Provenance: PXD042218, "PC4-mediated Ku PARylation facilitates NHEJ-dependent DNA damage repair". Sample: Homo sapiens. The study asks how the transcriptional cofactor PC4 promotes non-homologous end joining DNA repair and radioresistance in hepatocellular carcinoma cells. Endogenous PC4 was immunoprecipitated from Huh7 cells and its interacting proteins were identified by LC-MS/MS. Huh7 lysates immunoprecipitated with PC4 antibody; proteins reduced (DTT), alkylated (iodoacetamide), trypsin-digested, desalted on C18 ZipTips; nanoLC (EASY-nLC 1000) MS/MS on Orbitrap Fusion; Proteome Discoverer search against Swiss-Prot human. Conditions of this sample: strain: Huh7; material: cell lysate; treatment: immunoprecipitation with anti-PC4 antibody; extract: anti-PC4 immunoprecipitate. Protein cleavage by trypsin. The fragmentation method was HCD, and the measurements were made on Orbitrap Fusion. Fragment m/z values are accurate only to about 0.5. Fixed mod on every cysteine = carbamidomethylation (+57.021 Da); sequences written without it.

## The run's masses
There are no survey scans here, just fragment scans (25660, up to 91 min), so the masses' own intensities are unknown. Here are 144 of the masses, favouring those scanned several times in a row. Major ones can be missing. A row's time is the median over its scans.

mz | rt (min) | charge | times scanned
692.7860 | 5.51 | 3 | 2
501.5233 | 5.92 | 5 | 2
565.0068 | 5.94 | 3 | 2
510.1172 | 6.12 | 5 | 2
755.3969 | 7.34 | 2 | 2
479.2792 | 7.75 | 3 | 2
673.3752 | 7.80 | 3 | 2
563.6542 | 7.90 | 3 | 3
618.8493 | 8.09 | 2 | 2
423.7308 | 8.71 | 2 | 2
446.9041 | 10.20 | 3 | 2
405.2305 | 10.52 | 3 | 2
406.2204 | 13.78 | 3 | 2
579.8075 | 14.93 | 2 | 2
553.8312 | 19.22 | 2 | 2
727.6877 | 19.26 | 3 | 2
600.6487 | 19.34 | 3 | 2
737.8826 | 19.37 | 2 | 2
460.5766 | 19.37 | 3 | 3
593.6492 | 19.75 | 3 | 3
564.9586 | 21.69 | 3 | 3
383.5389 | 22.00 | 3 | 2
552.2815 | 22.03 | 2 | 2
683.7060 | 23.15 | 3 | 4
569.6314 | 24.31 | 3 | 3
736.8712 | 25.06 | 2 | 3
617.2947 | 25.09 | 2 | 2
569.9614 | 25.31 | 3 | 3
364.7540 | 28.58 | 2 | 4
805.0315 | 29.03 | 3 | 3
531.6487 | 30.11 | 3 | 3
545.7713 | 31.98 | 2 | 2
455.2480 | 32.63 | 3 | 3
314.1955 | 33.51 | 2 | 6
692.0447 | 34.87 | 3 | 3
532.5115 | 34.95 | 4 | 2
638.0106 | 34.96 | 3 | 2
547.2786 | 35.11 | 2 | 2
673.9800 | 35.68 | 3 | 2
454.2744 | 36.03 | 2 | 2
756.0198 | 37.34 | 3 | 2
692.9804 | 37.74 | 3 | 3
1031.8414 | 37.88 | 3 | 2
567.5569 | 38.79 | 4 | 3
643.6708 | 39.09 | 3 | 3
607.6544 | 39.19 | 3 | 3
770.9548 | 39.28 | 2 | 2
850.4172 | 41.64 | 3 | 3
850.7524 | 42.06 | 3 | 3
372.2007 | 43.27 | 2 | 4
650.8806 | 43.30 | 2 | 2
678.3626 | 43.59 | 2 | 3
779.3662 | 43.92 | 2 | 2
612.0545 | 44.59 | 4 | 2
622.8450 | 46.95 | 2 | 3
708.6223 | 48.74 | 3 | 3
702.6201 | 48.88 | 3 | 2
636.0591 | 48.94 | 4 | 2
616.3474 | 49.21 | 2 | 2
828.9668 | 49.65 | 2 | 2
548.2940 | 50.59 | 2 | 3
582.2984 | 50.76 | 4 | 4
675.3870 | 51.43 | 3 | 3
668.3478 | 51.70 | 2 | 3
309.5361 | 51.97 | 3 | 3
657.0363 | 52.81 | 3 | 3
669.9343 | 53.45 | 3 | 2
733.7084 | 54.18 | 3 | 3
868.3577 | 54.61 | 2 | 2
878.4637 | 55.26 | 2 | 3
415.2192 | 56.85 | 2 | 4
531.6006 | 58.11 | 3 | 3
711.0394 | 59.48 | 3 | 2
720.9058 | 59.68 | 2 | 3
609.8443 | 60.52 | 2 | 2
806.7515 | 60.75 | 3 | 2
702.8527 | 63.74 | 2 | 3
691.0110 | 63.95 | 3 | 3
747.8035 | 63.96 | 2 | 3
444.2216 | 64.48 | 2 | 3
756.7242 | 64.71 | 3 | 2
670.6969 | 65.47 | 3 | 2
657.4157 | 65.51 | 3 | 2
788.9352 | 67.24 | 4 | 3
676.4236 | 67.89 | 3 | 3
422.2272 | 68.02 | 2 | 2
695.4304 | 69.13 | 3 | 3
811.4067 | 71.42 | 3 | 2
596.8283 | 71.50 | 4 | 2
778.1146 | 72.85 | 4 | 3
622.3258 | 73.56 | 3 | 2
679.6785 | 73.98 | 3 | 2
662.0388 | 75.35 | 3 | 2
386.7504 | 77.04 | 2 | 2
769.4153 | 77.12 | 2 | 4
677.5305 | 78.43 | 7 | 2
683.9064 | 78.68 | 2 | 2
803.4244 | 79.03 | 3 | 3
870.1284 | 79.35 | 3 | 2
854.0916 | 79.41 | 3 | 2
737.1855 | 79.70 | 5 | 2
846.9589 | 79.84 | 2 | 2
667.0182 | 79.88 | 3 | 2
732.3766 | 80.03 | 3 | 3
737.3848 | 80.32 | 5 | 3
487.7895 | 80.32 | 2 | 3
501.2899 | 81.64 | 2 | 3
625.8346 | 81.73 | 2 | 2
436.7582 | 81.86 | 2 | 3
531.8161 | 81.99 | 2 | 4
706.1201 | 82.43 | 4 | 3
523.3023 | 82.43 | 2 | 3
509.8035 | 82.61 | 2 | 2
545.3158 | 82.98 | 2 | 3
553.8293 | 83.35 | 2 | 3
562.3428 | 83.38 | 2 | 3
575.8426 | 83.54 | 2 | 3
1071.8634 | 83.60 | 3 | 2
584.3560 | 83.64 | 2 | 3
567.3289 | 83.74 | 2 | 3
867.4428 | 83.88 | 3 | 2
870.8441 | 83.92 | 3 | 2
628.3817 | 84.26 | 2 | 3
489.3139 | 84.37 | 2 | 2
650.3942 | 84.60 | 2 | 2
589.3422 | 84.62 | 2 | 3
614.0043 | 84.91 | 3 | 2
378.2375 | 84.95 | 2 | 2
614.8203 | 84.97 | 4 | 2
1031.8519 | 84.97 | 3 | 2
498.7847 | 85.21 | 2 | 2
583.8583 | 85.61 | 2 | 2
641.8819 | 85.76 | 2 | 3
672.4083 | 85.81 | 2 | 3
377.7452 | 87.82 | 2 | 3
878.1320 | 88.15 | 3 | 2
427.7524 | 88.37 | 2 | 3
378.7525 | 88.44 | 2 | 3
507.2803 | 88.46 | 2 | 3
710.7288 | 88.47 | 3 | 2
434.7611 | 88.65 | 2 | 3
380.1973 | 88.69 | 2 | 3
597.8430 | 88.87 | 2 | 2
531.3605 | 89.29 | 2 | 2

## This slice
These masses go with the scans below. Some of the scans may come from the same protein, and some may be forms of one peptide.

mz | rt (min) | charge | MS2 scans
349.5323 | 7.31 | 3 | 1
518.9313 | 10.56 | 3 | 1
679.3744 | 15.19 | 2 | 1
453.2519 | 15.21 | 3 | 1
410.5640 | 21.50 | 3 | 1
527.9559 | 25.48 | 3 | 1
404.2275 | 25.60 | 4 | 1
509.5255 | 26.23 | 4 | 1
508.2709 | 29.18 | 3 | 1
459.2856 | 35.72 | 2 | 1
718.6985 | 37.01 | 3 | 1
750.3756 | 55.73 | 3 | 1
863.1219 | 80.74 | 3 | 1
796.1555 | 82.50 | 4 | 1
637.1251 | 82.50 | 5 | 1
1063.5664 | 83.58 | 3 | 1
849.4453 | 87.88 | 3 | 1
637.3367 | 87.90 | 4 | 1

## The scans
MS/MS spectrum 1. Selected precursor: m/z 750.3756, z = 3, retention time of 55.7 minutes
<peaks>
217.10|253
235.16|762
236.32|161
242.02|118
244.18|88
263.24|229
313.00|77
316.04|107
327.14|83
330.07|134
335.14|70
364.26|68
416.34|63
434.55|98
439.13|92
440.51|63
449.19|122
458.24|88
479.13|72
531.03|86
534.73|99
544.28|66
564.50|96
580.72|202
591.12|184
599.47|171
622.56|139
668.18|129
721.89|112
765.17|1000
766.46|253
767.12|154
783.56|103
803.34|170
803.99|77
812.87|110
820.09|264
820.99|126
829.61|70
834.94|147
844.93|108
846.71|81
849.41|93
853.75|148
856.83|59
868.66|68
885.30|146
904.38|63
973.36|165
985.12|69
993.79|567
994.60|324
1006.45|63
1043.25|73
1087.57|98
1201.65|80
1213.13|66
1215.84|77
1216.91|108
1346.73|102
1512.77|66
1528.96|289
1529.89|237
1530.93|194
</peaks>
Peak assignments: [(416.34, "y(3)"), (1087.57, "y(9)"), (544.28, "y(9)++"), (1215.84, "y(10)"), (449.19, "y(11)+++"), (1528.96, "y(13)"), (765.17, "y(13)++"), (591.12, "y(15)+++"), (993.79, "y(17)++"), (1043.25, "y(18)++"), (263.24, "b(2)"), (364.26, "b(3)"), (479.13, "b(4)"), (904.38, "b(8)"), (803.34, "b(14)++"), (599.47, "y(10)-H2O++"), (820.09, "y(14)-H2O++"), (235.16, "a(2)"), (1529.89, "y(13) 13C")]
Peptide: YVTDIQPSEQNESNINKLR as its M+1 isotope (0.90)
Protein: Shugoshin 2 (SGO2, Q562F6)

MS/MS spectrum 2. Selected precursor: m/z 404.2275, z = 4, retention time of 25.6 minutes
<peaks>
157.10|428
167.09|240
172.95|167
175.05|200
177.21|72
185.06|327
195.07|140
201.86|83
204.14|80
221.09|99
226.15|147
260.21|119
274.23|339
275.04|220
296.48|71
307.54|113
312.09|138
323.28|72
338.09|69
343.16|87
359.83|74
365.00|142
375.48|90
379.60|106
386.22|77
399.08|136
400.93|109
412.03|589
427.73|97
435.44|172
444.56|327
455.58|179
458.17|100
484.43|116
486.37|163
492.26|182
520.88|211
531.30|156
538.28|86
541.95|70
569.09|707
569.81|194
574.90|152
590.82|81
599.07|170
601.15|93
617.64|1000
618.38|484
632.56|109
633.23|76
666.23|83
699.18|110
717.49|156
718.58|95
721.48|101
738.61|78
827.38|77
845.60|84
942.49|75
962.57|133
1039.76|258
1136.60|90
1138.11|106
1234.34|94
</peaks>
Peak assignments: [(175.05, "y(1)"), (274.23, "y(2)"), (531.30, "y(4)"), (717.49, "y(5)"), (845.60, "y(6)"), (492.26, "y(7)++"), (1039.76, "y(8)"), (1136.60, "y(9)"), (569.09, "y(9)++"), (617.64, "y(10)++"), (412.03, "y(10)+++"), (666.23, "y(11)++"), (444.56, "y(11)+++"), (157.10, "y(1)-H2O"), (386.22, "y(3)-NH3"), (827.38, "y(6)-H2O"), (718.58, "y(5) 13C")]
Peptide: VPSPPPGHKWKEVR (0.99)
Protein: DNA topoisomerase 1 (TOP1, P11387)

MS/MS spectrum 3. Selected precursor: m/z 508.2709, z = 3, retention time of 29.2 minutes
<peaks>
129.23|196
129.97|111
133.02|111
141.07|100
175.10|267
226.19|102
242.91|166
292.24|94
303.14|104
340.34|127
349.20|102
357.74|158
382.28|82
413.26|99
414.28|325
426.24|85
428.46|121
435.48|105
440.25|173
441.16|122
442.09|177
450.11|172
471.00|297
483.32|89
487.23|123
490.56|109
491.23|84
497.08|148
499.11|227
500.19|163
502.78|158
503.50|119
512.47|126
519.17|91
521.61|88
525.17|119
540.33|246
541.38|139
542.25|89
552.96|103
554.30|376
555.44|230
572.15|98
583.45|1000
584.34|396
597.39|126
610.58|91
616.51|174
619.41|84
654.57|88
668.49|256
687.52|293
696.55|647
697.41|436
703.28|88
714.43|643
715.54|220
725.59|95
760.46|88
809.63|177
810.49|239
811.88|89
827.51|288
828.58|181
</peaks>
Peak assignments: [(440.25, "y(3)"), (554.30, "y(4)"), (714.43, "y(5)"), (827.51, "y(6)"), (414.28, "y(6)++"), (471.00, "y(7)++"), (413.26, "b(4)"), (512.47, "b(5)"), (583.45, "b(6)"), (292.24, "b(6)++"), (696.55, "b(7)"), (809.63, "b(8)"), (584.34, "b(6) 13C"), (715.54, "y(5) 13C"), (828.58, "y(6) 13C")]
Peptide: ANRAVAILCNHQR (0.99)
Protein: DNA topoisomerase 1 (TOP1, P11387)

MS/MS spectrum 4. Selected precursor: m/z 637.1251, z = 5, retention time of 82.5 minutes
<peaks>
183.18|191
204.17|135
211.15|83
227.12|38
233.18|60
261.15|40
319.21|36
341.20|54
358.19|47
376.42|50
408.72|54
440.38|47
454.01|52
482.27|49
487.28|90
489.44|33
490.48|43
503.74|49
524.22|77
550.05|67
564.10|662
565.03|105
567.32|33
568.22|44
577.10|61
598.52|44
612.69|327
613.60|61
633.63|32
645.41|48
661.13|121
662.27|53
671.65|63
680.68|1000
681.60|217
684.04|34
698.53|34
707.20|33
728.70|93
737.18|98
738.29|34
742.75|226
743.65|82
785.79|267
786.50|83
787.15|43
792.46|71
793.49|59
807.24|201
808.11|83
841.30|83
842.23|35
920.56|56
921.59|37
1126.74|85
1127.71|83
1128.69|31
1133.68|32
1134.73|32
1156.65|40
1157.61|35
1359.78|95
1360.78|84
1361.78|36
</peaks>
Peak assignments: [(204.17, "y(2)"), (319.21, "y(3)"), (482.27, "y(4)"), (645.41, "y(5)"), (920.56, "y(7)"), (1133.68, "y(9)"), (1359.78, "y(11)"), (680.68, "y(11)++"), (737.18, "y(12)++"), (785.79, "y(13)++"), (261.15, "b(2)"), (1126.74, "b(10)"), (564.10, "b(10)++"), (612.69, "b(11)++"), (661.13, "b(12)++"), (742.75, "b(13)++"), (807.24, "b(14)++"), (233.18, "a(2)"), (921.59, "y(7) 13C"), (1360.78, "y(11) 13C")]
Peptide: FLEHKGPVFAPPYEPLPENVKFYYDGK (0.99)
Protein: DNA topoisomerase 1 (TOP1, P11387)

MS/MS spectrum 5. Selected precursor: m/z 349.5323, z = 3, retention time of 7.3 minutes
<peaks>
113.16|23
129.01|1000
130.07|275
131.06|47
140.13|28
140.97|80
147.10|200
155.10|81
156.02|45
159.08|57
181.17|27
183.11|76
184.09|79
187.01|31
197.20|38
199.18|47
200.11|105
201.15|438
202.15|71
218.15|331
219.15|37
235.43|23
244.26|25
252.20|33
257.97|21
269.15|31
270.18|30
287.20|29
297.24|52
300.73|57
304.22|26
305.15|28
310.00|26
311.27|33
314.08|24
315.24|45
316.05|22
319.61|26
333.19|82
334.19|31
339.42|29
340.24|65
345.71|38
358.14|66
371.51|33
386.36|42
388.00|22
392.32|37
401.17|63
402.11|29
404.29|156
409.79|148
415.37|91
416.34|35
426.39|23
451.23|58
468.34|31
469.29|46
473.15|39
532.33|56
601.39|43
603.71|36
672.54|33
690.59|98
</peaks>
Peak assignments: [(147.10, "y(1)"), (218.15, "y(2)"), (333.19, "y(3)"), (404.29, "y(4)"), (532.33, "y(5)"), (690.59, "y(7)"), (345.71, "y(7)++"), (409.79, "y(8)++"), (415.37, "b(8)++"), (129.01, "y(1)-H2O"), (200.11, "y(2)-H2O"), (340.24, "b(3)-NH3"), (201.15, "a(2)")]
Peptide: DLKSAKADAK (0.99)
Protein: DNA topoisomerase 1 (TOP1, P11387)

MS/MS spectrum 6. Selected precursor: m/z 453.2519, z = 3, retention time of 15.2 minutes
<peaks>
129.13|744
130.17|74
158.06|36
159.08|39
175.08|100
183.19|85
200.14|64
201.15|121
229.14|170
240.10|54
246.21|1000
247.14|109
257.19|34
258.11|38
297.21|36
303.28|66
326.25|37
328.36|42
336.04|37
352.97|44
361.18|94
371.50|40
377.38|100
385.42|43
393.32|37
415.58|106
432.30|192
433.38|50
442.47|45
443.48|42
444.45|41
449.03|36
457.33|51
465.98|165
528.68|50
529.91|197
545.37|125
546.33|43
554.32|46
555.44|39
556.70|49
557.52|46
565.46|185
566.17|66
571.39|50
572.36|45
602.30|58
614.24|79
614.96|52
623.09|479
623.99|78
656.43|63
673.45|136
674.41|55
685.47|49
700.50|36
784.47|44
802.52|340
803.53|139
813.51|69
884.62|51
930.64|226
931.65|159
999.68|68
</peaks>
Peak assignments: [(175.08, "y(1)"), (246.21, "y(2)"), (361.18, "y(3)"), (432.30, "y(4)"), (545.37, "y(5)"), (673.45, "y(6)"), (802.52, "y(7)"), (930.64, "y(8)"), (465.98, "y(8)++"), (529.91, "y(9)++"), (565.46, "y(10)++"), (377.38, "y(10)+++"), (623.09, "y(11)++"), (415.58, "y(11)+++"), (229.14, "b(2)"), (685.47, "b(6)"), (813.51, "b(7)"), (656.43, "y(6)-NH3"), (784.47, "y(7)-H2O"), (201.15, "a(2)"), (433.38, "y(4) 13C"), (546.33, "y(5) 13C"), (674.41, "y(6) 13C"), (803.53, "y(7) 13C"), (931.65, "y(8) 13C")]
Peptide: IDAKKEQLADAR (0.99)
Protein: DNA topoisomerase 1 (TOP1, P11387)

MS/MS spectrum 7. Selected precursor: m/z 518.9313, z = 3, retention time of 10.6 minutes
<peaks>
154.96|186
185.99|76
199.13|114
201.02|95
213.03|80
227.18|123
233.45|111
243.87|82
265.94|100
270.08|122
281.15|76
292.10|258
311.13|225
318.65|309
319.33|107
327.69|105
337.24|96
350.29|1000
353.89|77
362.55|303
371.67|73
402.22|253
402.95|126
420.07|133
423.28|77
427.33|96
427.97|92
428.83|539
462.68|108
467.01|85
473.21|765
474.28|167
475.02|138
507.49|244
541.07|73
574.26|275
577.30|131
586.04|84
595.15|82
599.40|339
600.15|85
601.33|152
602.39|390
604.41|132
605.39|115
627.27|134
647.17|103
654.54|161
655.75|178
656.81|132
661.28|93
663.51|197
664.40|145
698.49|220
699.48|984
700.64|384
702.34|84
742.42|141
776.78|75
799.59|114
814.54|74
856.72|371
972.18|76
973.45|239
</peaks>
Peak assignments: [(402.22, "y(4)"), (473.21, "y(5)"), (602.39, "y(6)"), (699.48, "y(7)"), (350.29, "y(7)++"), (814.54, "y(8)"), (154.96, "b(2)"), (654.54, "b(7)"), (327.69, "b(7)++"), (371.67, "b(8)++"), (856.72, "b(9)"), (428.83, "b(9)++"), (318.65, "b(10)+++"), (577.30, "b(12)++"), (655.75, "b(14)++"), (362.55, "b(8)-H2O++"), (474.28, "y(5) 13C"), (700.64, "y(7) 13C")]
Peptide: GPKGDKASDPEAGVAR (0.99)
Protein: Probable ATP-dependent RNA helicase DDX56 (DDX56, Q9NY93)

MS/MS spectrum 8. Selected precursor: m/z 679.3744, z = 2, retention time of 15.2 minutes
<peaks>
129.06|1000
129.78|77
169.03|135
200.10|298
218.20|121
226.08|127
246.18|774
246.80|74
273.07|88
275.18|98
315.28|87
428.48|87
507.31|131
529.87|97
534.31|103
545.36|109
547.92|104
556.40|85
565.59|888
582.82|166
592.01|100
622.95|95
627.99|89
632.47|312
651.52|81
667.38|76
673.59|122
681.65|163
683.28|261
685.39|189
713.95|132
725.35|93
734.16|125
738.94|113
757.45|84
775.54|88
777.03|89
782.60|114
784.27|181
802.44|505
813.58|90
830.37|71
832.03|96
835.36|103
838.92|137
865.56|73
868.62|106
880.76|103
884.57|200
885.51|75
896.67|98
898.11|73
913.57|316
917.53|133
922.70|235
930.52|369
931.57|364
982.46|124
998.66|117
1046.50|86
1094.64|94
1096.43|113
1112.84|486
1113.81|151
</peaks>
The same neutral mass as scan 6, in a different charge state and at about the same time. The peaks in common include scan 6's b(7), y(2), y(5), y(7), y(8), y(9)++, y(10)++ and y(11)++.
Peak assignments: [(246.18, "y(2)"), (545.36, "y(5)"), (802.44, "y(7)"), (930.52, "y(8)"), (529.87, "y(9)++"), (565.59, "y(10)++"), (622.95, "y(11)++"), (556.40, "b(5)"), (685.39, "b(6)"), (813.58, "b(7)"), (667.38, "b(6)-H2O"), (1094.64, "b(10)-H2O")]
Peptide: IDAKKEQLADAR (0.99)
Protein: DNA topoisomerase 1 (TOP1, P11387)

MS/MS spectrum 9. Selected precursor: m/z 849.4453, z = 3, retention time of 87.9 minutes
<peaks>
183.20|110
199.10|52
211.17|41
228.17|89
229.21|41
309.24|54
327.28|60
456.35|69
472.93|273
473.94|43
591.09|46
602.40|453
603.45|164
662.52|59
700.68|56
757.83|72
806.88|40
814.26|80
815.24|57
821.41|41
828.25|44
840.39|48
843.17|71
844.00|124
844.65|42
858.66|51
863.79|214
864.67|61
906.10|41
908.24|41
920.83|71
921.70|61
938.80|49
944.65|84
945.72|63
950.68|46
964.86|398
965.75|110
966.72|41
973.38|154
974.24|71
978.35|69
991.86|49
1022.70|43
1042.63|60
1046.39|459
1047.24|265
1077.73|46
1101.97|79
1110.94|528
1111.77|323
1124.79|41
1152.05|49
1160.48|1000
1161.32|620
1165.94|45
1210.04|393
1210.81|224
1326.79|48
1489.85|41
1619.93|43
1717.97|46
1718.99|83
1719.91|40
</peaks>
Peak assignments: [(602.40, "y(5)"), (944.65, "y(8)"), (472.93, "y(8)++"), (814.26, "y(14)++"), (863.79, "y(15)++"), (964.86, "y(17)++"), (1046.39, "y(18)++"), (1110.94, "y(19)++"), (1160.48, "y(20)++"), (1210.04, "y(21)++"), (228.17, "b(2)"), (327.28, "b(3)"), (456.35, "b(4)"), (821.41, "b(7)"), (973.38, "b(17)++"), (1042.63, "y(9)-NH3"), (211.17, "b(2)-NH3"), (309.24, "b(3)-H2O"), (603.45, "y(5) 13C"), (945.72, "y(8) 13C")]
Peptide: KVVEYSDVILEVLDARDPLGCR (0.99)
Protein: Guanine nucleotide-binding protein-like 3-like protein (GNL3L, Q9NVN8)

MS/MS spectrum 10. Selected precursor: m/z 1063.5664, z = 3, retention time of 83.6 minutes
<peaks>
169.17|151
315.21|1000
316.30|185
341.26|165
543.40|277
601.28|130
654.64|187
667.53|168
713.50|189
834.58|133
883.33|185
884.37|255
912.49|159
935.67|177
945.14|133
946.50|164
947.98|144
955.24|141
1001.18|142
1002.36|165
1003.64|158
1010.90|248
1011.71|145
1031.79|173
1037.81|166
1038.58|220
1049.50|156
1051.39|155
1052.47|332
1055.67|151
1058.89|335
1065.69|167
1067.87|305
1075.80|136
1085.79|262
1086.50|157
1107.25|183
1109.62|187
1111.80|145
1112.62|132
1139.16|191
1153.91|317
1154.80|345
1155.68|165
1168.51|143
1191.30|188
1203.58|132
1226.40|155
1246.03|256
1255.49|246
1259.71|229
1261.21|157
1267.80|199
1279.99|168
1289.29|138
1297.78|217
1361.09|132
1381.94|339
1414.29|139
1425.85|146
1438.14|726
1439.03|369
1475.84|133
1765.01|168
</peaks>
Peak assignments: [(315.21, "y(3)"), (1055.67, "y(10)"), (1168.51, "y(11)"), (1297.78, "y(12)"), (1425.85, "y(13)"), (667.53, "b(5)"), (1052.47, "b(9)"), (946.50, "b(16)++"), (1010.90, "b(17)++"), (1067.87, "b(18)++"), (1153.91, "b(20)++"), (1259.71, "b(22)++"), (1438.14, "b(25)++"), (1038.58, "y(10)-NH3"), (1058.89, "b(18)-H2O++"), (713.50, "y(13)++ or y(19)+++"), (883.33, "y(8) or b(23)+++")]
Peptide: VFRTYNASITLQQQLKELTAPDENIPAK (0.90)
Protein: DNA topoisomerase 1 (TOP1, P11387)

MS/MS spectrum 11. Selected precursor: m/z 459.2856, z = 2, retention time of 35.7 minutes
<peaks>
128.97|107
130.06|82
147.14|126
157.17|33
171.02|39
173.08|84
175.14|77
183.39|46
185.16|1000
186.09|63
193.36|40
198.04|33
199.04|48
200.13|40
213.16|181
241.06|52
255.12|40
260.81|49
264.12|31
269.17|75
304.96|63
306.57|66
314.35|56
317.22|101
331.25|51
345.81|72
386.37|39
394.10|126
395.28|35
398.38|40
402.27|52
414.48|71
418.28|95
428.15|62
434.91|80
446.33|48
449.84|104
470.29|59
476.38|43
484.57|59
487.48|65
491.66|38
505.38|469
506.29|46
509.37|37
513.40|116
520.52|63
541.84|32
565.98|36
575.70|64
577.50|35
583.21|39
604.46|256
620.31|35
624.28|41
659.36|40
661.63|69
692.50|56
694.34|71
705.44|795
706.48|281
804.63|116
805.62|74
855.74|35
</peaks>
Peak assignments: [(147.14, "y(1)"), (317.22, "y(3)"), (418.28, "y(4)"), (505.38, "y(5)"), (604.46, "y(6)"), (705.44, "y(7)"), (804.63, "y(8)"), (213.16, "b(2)"), (314.35, "b(3)"), (185.16, "a(2)"), (506.29, "y(5) 13C"), (706.48, "y(7) 13C"), (805.62, "y(8) 13C")]
Peptide: IVTVSTGIK (0.99)
Protein: Shugoshin 2 (SGO2, Q562F6)

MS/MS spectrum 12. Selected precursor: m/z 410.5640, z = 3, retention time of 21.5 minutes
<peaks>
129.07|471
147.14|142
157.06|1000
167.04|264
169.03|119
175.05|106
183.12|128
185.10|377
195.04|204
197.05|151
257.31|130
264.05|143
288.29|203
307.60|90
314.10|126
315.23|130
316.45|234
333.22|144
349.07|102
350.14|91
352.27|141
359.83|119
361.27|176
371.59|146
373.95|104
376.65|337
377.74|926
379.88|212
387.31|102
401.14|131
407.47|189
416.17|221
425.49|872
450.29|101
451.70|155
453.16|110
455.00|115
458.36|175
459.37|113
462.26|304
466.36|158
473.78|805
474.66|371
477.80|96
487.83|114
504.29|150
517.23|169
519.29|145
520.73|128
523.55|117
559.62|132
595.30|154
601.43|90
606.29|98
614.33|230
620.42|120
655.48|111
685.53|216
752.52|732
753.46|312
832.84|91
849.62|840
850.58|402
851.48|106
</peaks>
Relative to scan 2, the neutral mass is about 384.21 Da lighter. Shifted by that mass, divided by the ion's charge: scan 2's y(4) to 147.14 (y(1) here), y(5) to 333.22 (y(2) here), y(8) to 655.48 (y(5) here), y(9) to 752.52 (y(6) here), y(9)++ to 376.65 (y(6)++ here).
Peak assignments: [(147.14, "y(1)"), (333.22, "y(2)"), (655.48, "y(5)"), (752.52, "y(6)"), (376.65, "y(6)++"), (849.62, "y(7)"), (425.49, "y(7)++"), (473.78, "y(8)++"), (517.23, "y(9)++"), (377.74, "y(10)+++"), (197.05, "b(2)"), (288.29, "b(6)++"), (129.07, "y(1)-H2O"), (753.46, "y(6) 13C"), (850.58, "y(7) 13C")]
Peptide: VPSPPPGHKWK (0.99)
Protein: DNA topoisomerase 1 (TOP1, P11387)

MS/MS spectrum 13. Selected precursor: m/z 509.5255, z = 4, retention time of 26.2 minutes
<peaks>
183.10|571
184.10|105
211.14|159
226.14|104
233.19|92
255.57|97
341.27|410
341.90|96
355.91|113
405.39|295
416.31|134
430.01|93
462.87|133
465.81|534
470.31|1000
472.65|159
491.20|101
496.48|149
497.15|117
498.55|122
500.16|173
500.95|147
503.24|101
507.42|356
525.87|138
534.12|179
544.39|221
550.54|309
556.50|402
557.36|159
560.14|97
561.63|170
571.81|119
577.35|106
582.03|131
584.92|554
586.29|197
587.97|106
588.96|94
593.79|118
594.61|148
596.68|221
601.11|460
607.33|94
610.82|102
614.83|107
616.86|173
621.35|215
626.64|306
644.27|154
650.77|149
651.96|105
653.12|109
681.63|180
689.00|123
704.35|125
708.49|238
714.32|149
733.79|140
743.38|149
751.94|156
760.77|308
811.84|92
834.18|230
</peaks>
Peak assignments: [(416.31, "y(3)"), (544.39, "y(4)"), (534.12, "y(9)++"), (653.12, "y(11)++"), (760.77, "y(13)++"), (507.42, "y(13)+++"), (834.18, "y(14)++"), (626.64, "y(16)+++"), (714.32, "b(7)-NH3"), (341.27, "y(5)++ or a(4)"), (556.50, "b(11)++ or y(14)+++")]
Peptide: ASPLFSQHTAADKHKLQR (0.99)
Protein: Pre-rRNA-processing protein TSR1 homolog (TSR1, Q2NL82)

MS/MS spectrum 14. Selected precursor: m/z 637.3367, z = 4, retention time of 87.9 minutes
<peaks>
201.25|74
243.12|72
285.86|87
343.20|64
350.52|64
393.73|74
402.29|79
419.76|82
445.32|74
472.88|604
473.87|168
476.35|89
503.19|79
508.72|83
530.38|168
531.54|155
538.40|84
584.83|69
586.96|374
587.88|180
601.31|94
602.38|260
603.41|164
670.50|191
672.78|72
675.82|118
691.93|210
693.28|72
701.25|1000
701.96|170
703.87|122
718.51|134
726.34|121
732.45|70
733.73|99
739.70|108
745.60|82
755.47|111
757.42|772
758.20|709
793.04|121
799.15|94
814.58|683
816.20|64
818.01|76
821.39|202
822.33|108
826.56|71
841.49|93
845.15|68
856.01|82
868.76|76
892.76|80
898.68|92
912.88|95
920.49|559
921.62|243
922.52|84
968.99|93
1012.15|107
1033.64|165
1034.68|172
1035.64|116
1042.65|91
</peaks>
The same neutral mass as scan 9, in a different charge state and at about the same time. The peaks in common include that scan's b(7), y(5) and y(8)++.
Peak assignments: [(602.38, "y(5)"), (472.88, "y(8)++"), (530.38, "y(9)++"), (586.96, "y(10)++"), (701.25, "y(12)++"), (757.42, "y(13)++"), (821.39, "b(7)"), (920.49, "b(8)"), (1033.64, "b(9)"), (601.31, "b(5)-H2O"), (793.04, "b(14)-H2O++"), (822.33, "b(7) 13C"), (921.62, "b(8) 13C")]
Peptide: KVVEYSDVILEVLDARDPLGCR (0.90)
Protein: Guanine nucleotide-binding protein-like 3-like protein (GNL3L, Q9NVN8)

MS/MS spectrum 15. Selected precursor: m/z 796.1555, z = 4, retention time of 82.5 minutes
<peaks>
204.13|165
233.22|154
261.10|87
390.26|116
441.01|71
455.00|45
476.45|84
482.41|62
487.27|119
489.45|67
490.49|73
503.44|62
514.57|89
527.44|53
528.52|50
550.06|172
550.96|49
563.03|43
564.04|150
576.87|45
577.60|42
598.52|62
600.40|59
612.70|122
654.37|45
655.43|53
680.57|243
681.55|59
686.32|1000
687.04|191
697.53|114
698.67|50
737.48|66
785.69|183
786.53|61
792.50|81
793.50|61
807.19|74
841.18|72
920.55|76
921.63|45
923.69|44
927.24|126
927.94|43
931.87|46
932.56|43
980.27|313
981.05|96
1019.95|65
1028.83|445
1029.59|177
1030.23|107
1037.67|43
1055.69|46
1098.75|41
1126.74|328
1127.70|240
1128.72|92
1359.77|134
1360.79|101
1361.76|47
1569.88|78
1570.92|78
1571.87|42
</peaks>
The same neutral mass as scan 4, at another charge and at about the same time. The peaks in common include that scan's b(11)++, b(14)++, y(2), y(4), y(7), y(11), y(11)++ and y(13)++.
Peak assignments: [(204.13, "y(2)"), (482.41, "y(4)"), (792.50, "y(6)"), (920.55, "y(7)"), (1359.77, "y(11)"), (680.57, "y(11)++"), (1569.88, "y(13)"), (785.69, "y(13)++"), (980.27, "y(16)++"), (1028.83, "y(17)++"), (686.32, "y(17)+++"), (261.10, "b(2)"), (390.26, "b(3)"), (527.44, "b(4)"), (655.43, "b(5)"), (455.00, "b(8)++"), (1055.69, "b(9)"), (1126.74, "b(10)"), (564.04, "b(10)++"), (612.70, "b(11)++"), (807.19, "b(14)++"), (1037.67, "b(9)-H2O"), (233.22, "a(2)"), (1098.75, "a(10)"), (921.63, "y(7) 13C"), (1127.70, "b(10) 13C"), (1360.79, "y(11) 13C"), (1570.92, "y(13) 13C")]
Peptide: FLEHKGPVFAPPYEPLPENVKFYYDGK (0.99)
Protein: DNA topoisomerase 1 (TOP1, P11387)

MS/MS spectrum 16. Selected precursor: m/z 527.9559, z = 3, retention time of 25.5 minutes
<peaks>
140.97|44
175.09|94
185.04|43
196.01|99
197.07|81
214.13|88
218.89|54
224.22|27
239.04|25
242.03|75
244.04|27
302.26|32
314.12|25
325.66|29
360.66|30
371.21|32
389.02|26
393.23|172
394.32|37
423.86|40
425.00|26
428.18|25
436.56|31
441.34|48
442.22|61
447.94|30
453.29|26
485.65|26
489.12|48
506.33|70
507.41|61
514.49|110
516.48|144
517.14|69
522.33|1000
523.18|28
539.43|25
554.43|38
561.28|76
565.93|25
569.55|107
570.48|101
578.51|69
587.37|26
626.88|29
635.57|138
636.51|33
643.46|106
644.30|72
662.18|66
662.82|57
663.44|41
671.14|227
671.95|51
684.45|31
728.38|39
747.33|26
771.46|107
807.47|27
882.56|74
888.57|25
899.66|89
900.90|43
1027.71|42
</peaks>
Peak assignments: [(175.09, "y(1)"), (393.23, "y(3)"), (506.33, "y(4)"), (643.46, "y(5)"), (771.46, "y(6)"), (899.66, "y(7)"), (1027.71, "y(8)"), (514.49, "y(8)++"), (578.51, "y(9)++"), (635.57, "y(10)++"), (671.14, "y(11)++"), (242.03, "b(2)"), (224.22, "b(2)-H2O"), (214.13, "a(2) or b(4)++"), (522.33, "precursor-H2O+++"), (394.32, "y(3) 13C")]
Peptide: QLANQKQQHLAFR (0.99)
Protein: Pre-rRNA-processing protein TSR1 homolog (TSR1, Q2NL82)

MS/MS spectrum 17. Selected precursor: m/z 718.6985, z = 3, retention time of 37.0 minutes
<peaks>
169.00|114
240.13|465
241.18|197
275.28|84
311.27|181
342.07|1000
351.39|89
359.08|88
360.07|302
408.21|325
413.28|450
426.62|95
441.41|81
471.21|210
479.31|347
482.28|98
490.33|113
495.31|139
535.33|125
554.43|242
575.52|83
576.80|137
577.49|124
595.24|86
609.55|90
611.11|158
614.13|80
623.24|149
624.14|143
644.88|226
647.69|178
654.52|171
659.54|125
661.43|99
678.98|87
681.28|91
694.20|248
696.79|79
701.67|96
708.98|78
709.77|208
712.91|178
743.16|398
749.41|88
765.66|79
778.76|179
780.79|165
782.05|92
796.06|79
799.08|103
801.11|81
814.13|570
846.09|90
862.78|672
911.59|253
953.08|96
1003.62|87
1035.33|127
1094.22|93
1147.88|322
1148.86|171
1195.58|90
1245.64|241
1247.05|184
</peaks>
Peak assignments: no assignments
Peptide: not identified

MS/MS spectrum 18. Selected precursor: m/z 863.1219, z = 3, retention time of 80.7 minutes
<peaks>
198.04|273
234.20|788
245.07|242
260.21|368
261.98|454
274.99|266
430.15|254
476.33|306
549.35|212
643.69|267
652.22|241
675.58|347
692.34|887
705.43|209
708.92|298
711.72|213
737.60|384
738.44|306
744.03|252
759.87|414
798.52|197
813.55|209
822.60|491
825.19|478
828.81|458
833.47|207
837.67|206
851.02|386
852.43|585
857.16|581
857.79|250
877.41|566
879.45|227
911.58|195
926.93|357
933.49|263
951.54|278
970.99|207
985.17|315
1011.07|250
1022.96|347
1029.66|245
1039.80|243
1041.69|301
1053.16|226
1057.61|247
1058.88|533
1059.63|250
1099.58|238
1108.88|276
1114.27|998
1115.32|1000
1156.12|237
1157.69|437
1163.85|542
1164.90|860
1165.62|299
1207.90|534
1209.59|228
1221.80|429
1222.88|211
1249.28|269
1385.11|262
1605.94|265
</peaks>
Peak assignments: [(260.21, "y(2)"), (1157.69, "y(10)"), (643.69, "y(11)++"), (692.34, "y(12)++"), (933.49, "y(16)++"), (1114.27, "y(19)++"), (1163.85, "y(20)++"), (825.19, "y(21)+++"), (261.98, "b(2)"), (476.33, "b(4)"), (652.22, "b(11)++"), (1058.88, "b(18)++"), (1164.90, "b(20)++"), (1605.94, "y(14)-H2O"), (245.07, "b(2)-NH3"), (985.17, "b(17)-H2O++"), (234.20, "a(2)"), (857.16, "precursor-H2O+++")]
Peptide: NFVDSCLQKIPQDRPTSEVLLK (0.90)
Protein: Serine/threonine-protein kinase TAO2 (TAOK2, Q9UL54)

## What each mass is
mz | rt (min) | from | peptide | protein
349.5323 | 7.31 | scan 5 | DLKSAKADAK | TOP1
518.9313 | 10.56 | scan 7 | GPKGDKASDPEAGVAR | DDX56
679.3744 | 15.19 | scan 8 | IDAKKEQLADAR | TOP1
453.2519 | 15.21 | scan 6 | IDAKKEQLADAR | TOP1
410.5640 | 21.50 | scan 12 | VPSPPPGHKWK | TOP1
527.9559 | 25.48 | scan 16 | QLANQKQQHLAFR | TSR1
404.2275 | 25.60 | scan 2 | VPSPPPGHKWKEVR | TOP1
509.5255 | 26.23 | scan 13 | ASPLFSQHTAADKHKLQR | TSR1
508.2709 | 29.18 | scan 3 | ANRAVAILCNHQR | TOP1
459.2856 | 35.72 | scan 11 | IVTVSTGIK | SGO2
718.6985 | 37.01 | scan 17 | unlabelled | -
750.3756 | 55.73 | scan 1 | YVTDIQPSEQNESNINKLR as its M+1 isotope | SGO2
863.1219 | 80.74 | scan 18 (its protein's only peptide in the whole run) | NFVDSCLQKIPQDRPTSEVLLK | TAOK2 (rests on one peptide)
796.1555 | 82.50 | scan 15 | FLEHKGPVFAPPYEPLPENVKFYYDGK | TOP1
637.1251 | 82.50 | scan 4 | FLEHKGPVFAPPYEPLPENVKFYYDGK | TOP1
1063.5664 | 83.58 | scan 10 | VFRTYNASITLQQQLKELTAPDENIPAK | TOP1
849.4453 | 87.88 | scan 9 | KVVEYSDVILEVLDARDPLGCR | GNL3L
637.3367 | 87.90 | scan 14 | KVVEYSDVILEVLDARDPLGCR | GNL3L

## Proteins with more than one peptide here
- Scans 1 and 11: 2 peptides of Shugoshin 2 (SGO2, Q562F6). These scans cover residues 375-383 and 595-613 of its 1265 residues.
- Scans 2, 3, 4, 5, 6, 8, 10, 12 and 15: 7 peptides of DNA topoisomerase 1 (TOP1, P11387). These scans cover residues 219-245, 392-405, 588-615, 622-634, 651-662 and 664-673 of its 765 residues.
- Scans 13 and 16: 2 peptides of Pre-rRNA-processing protein TSR1 homolog (TSR1, Q2NL82). These scans cover residues 235-247 and 625-642 of its 804 residues.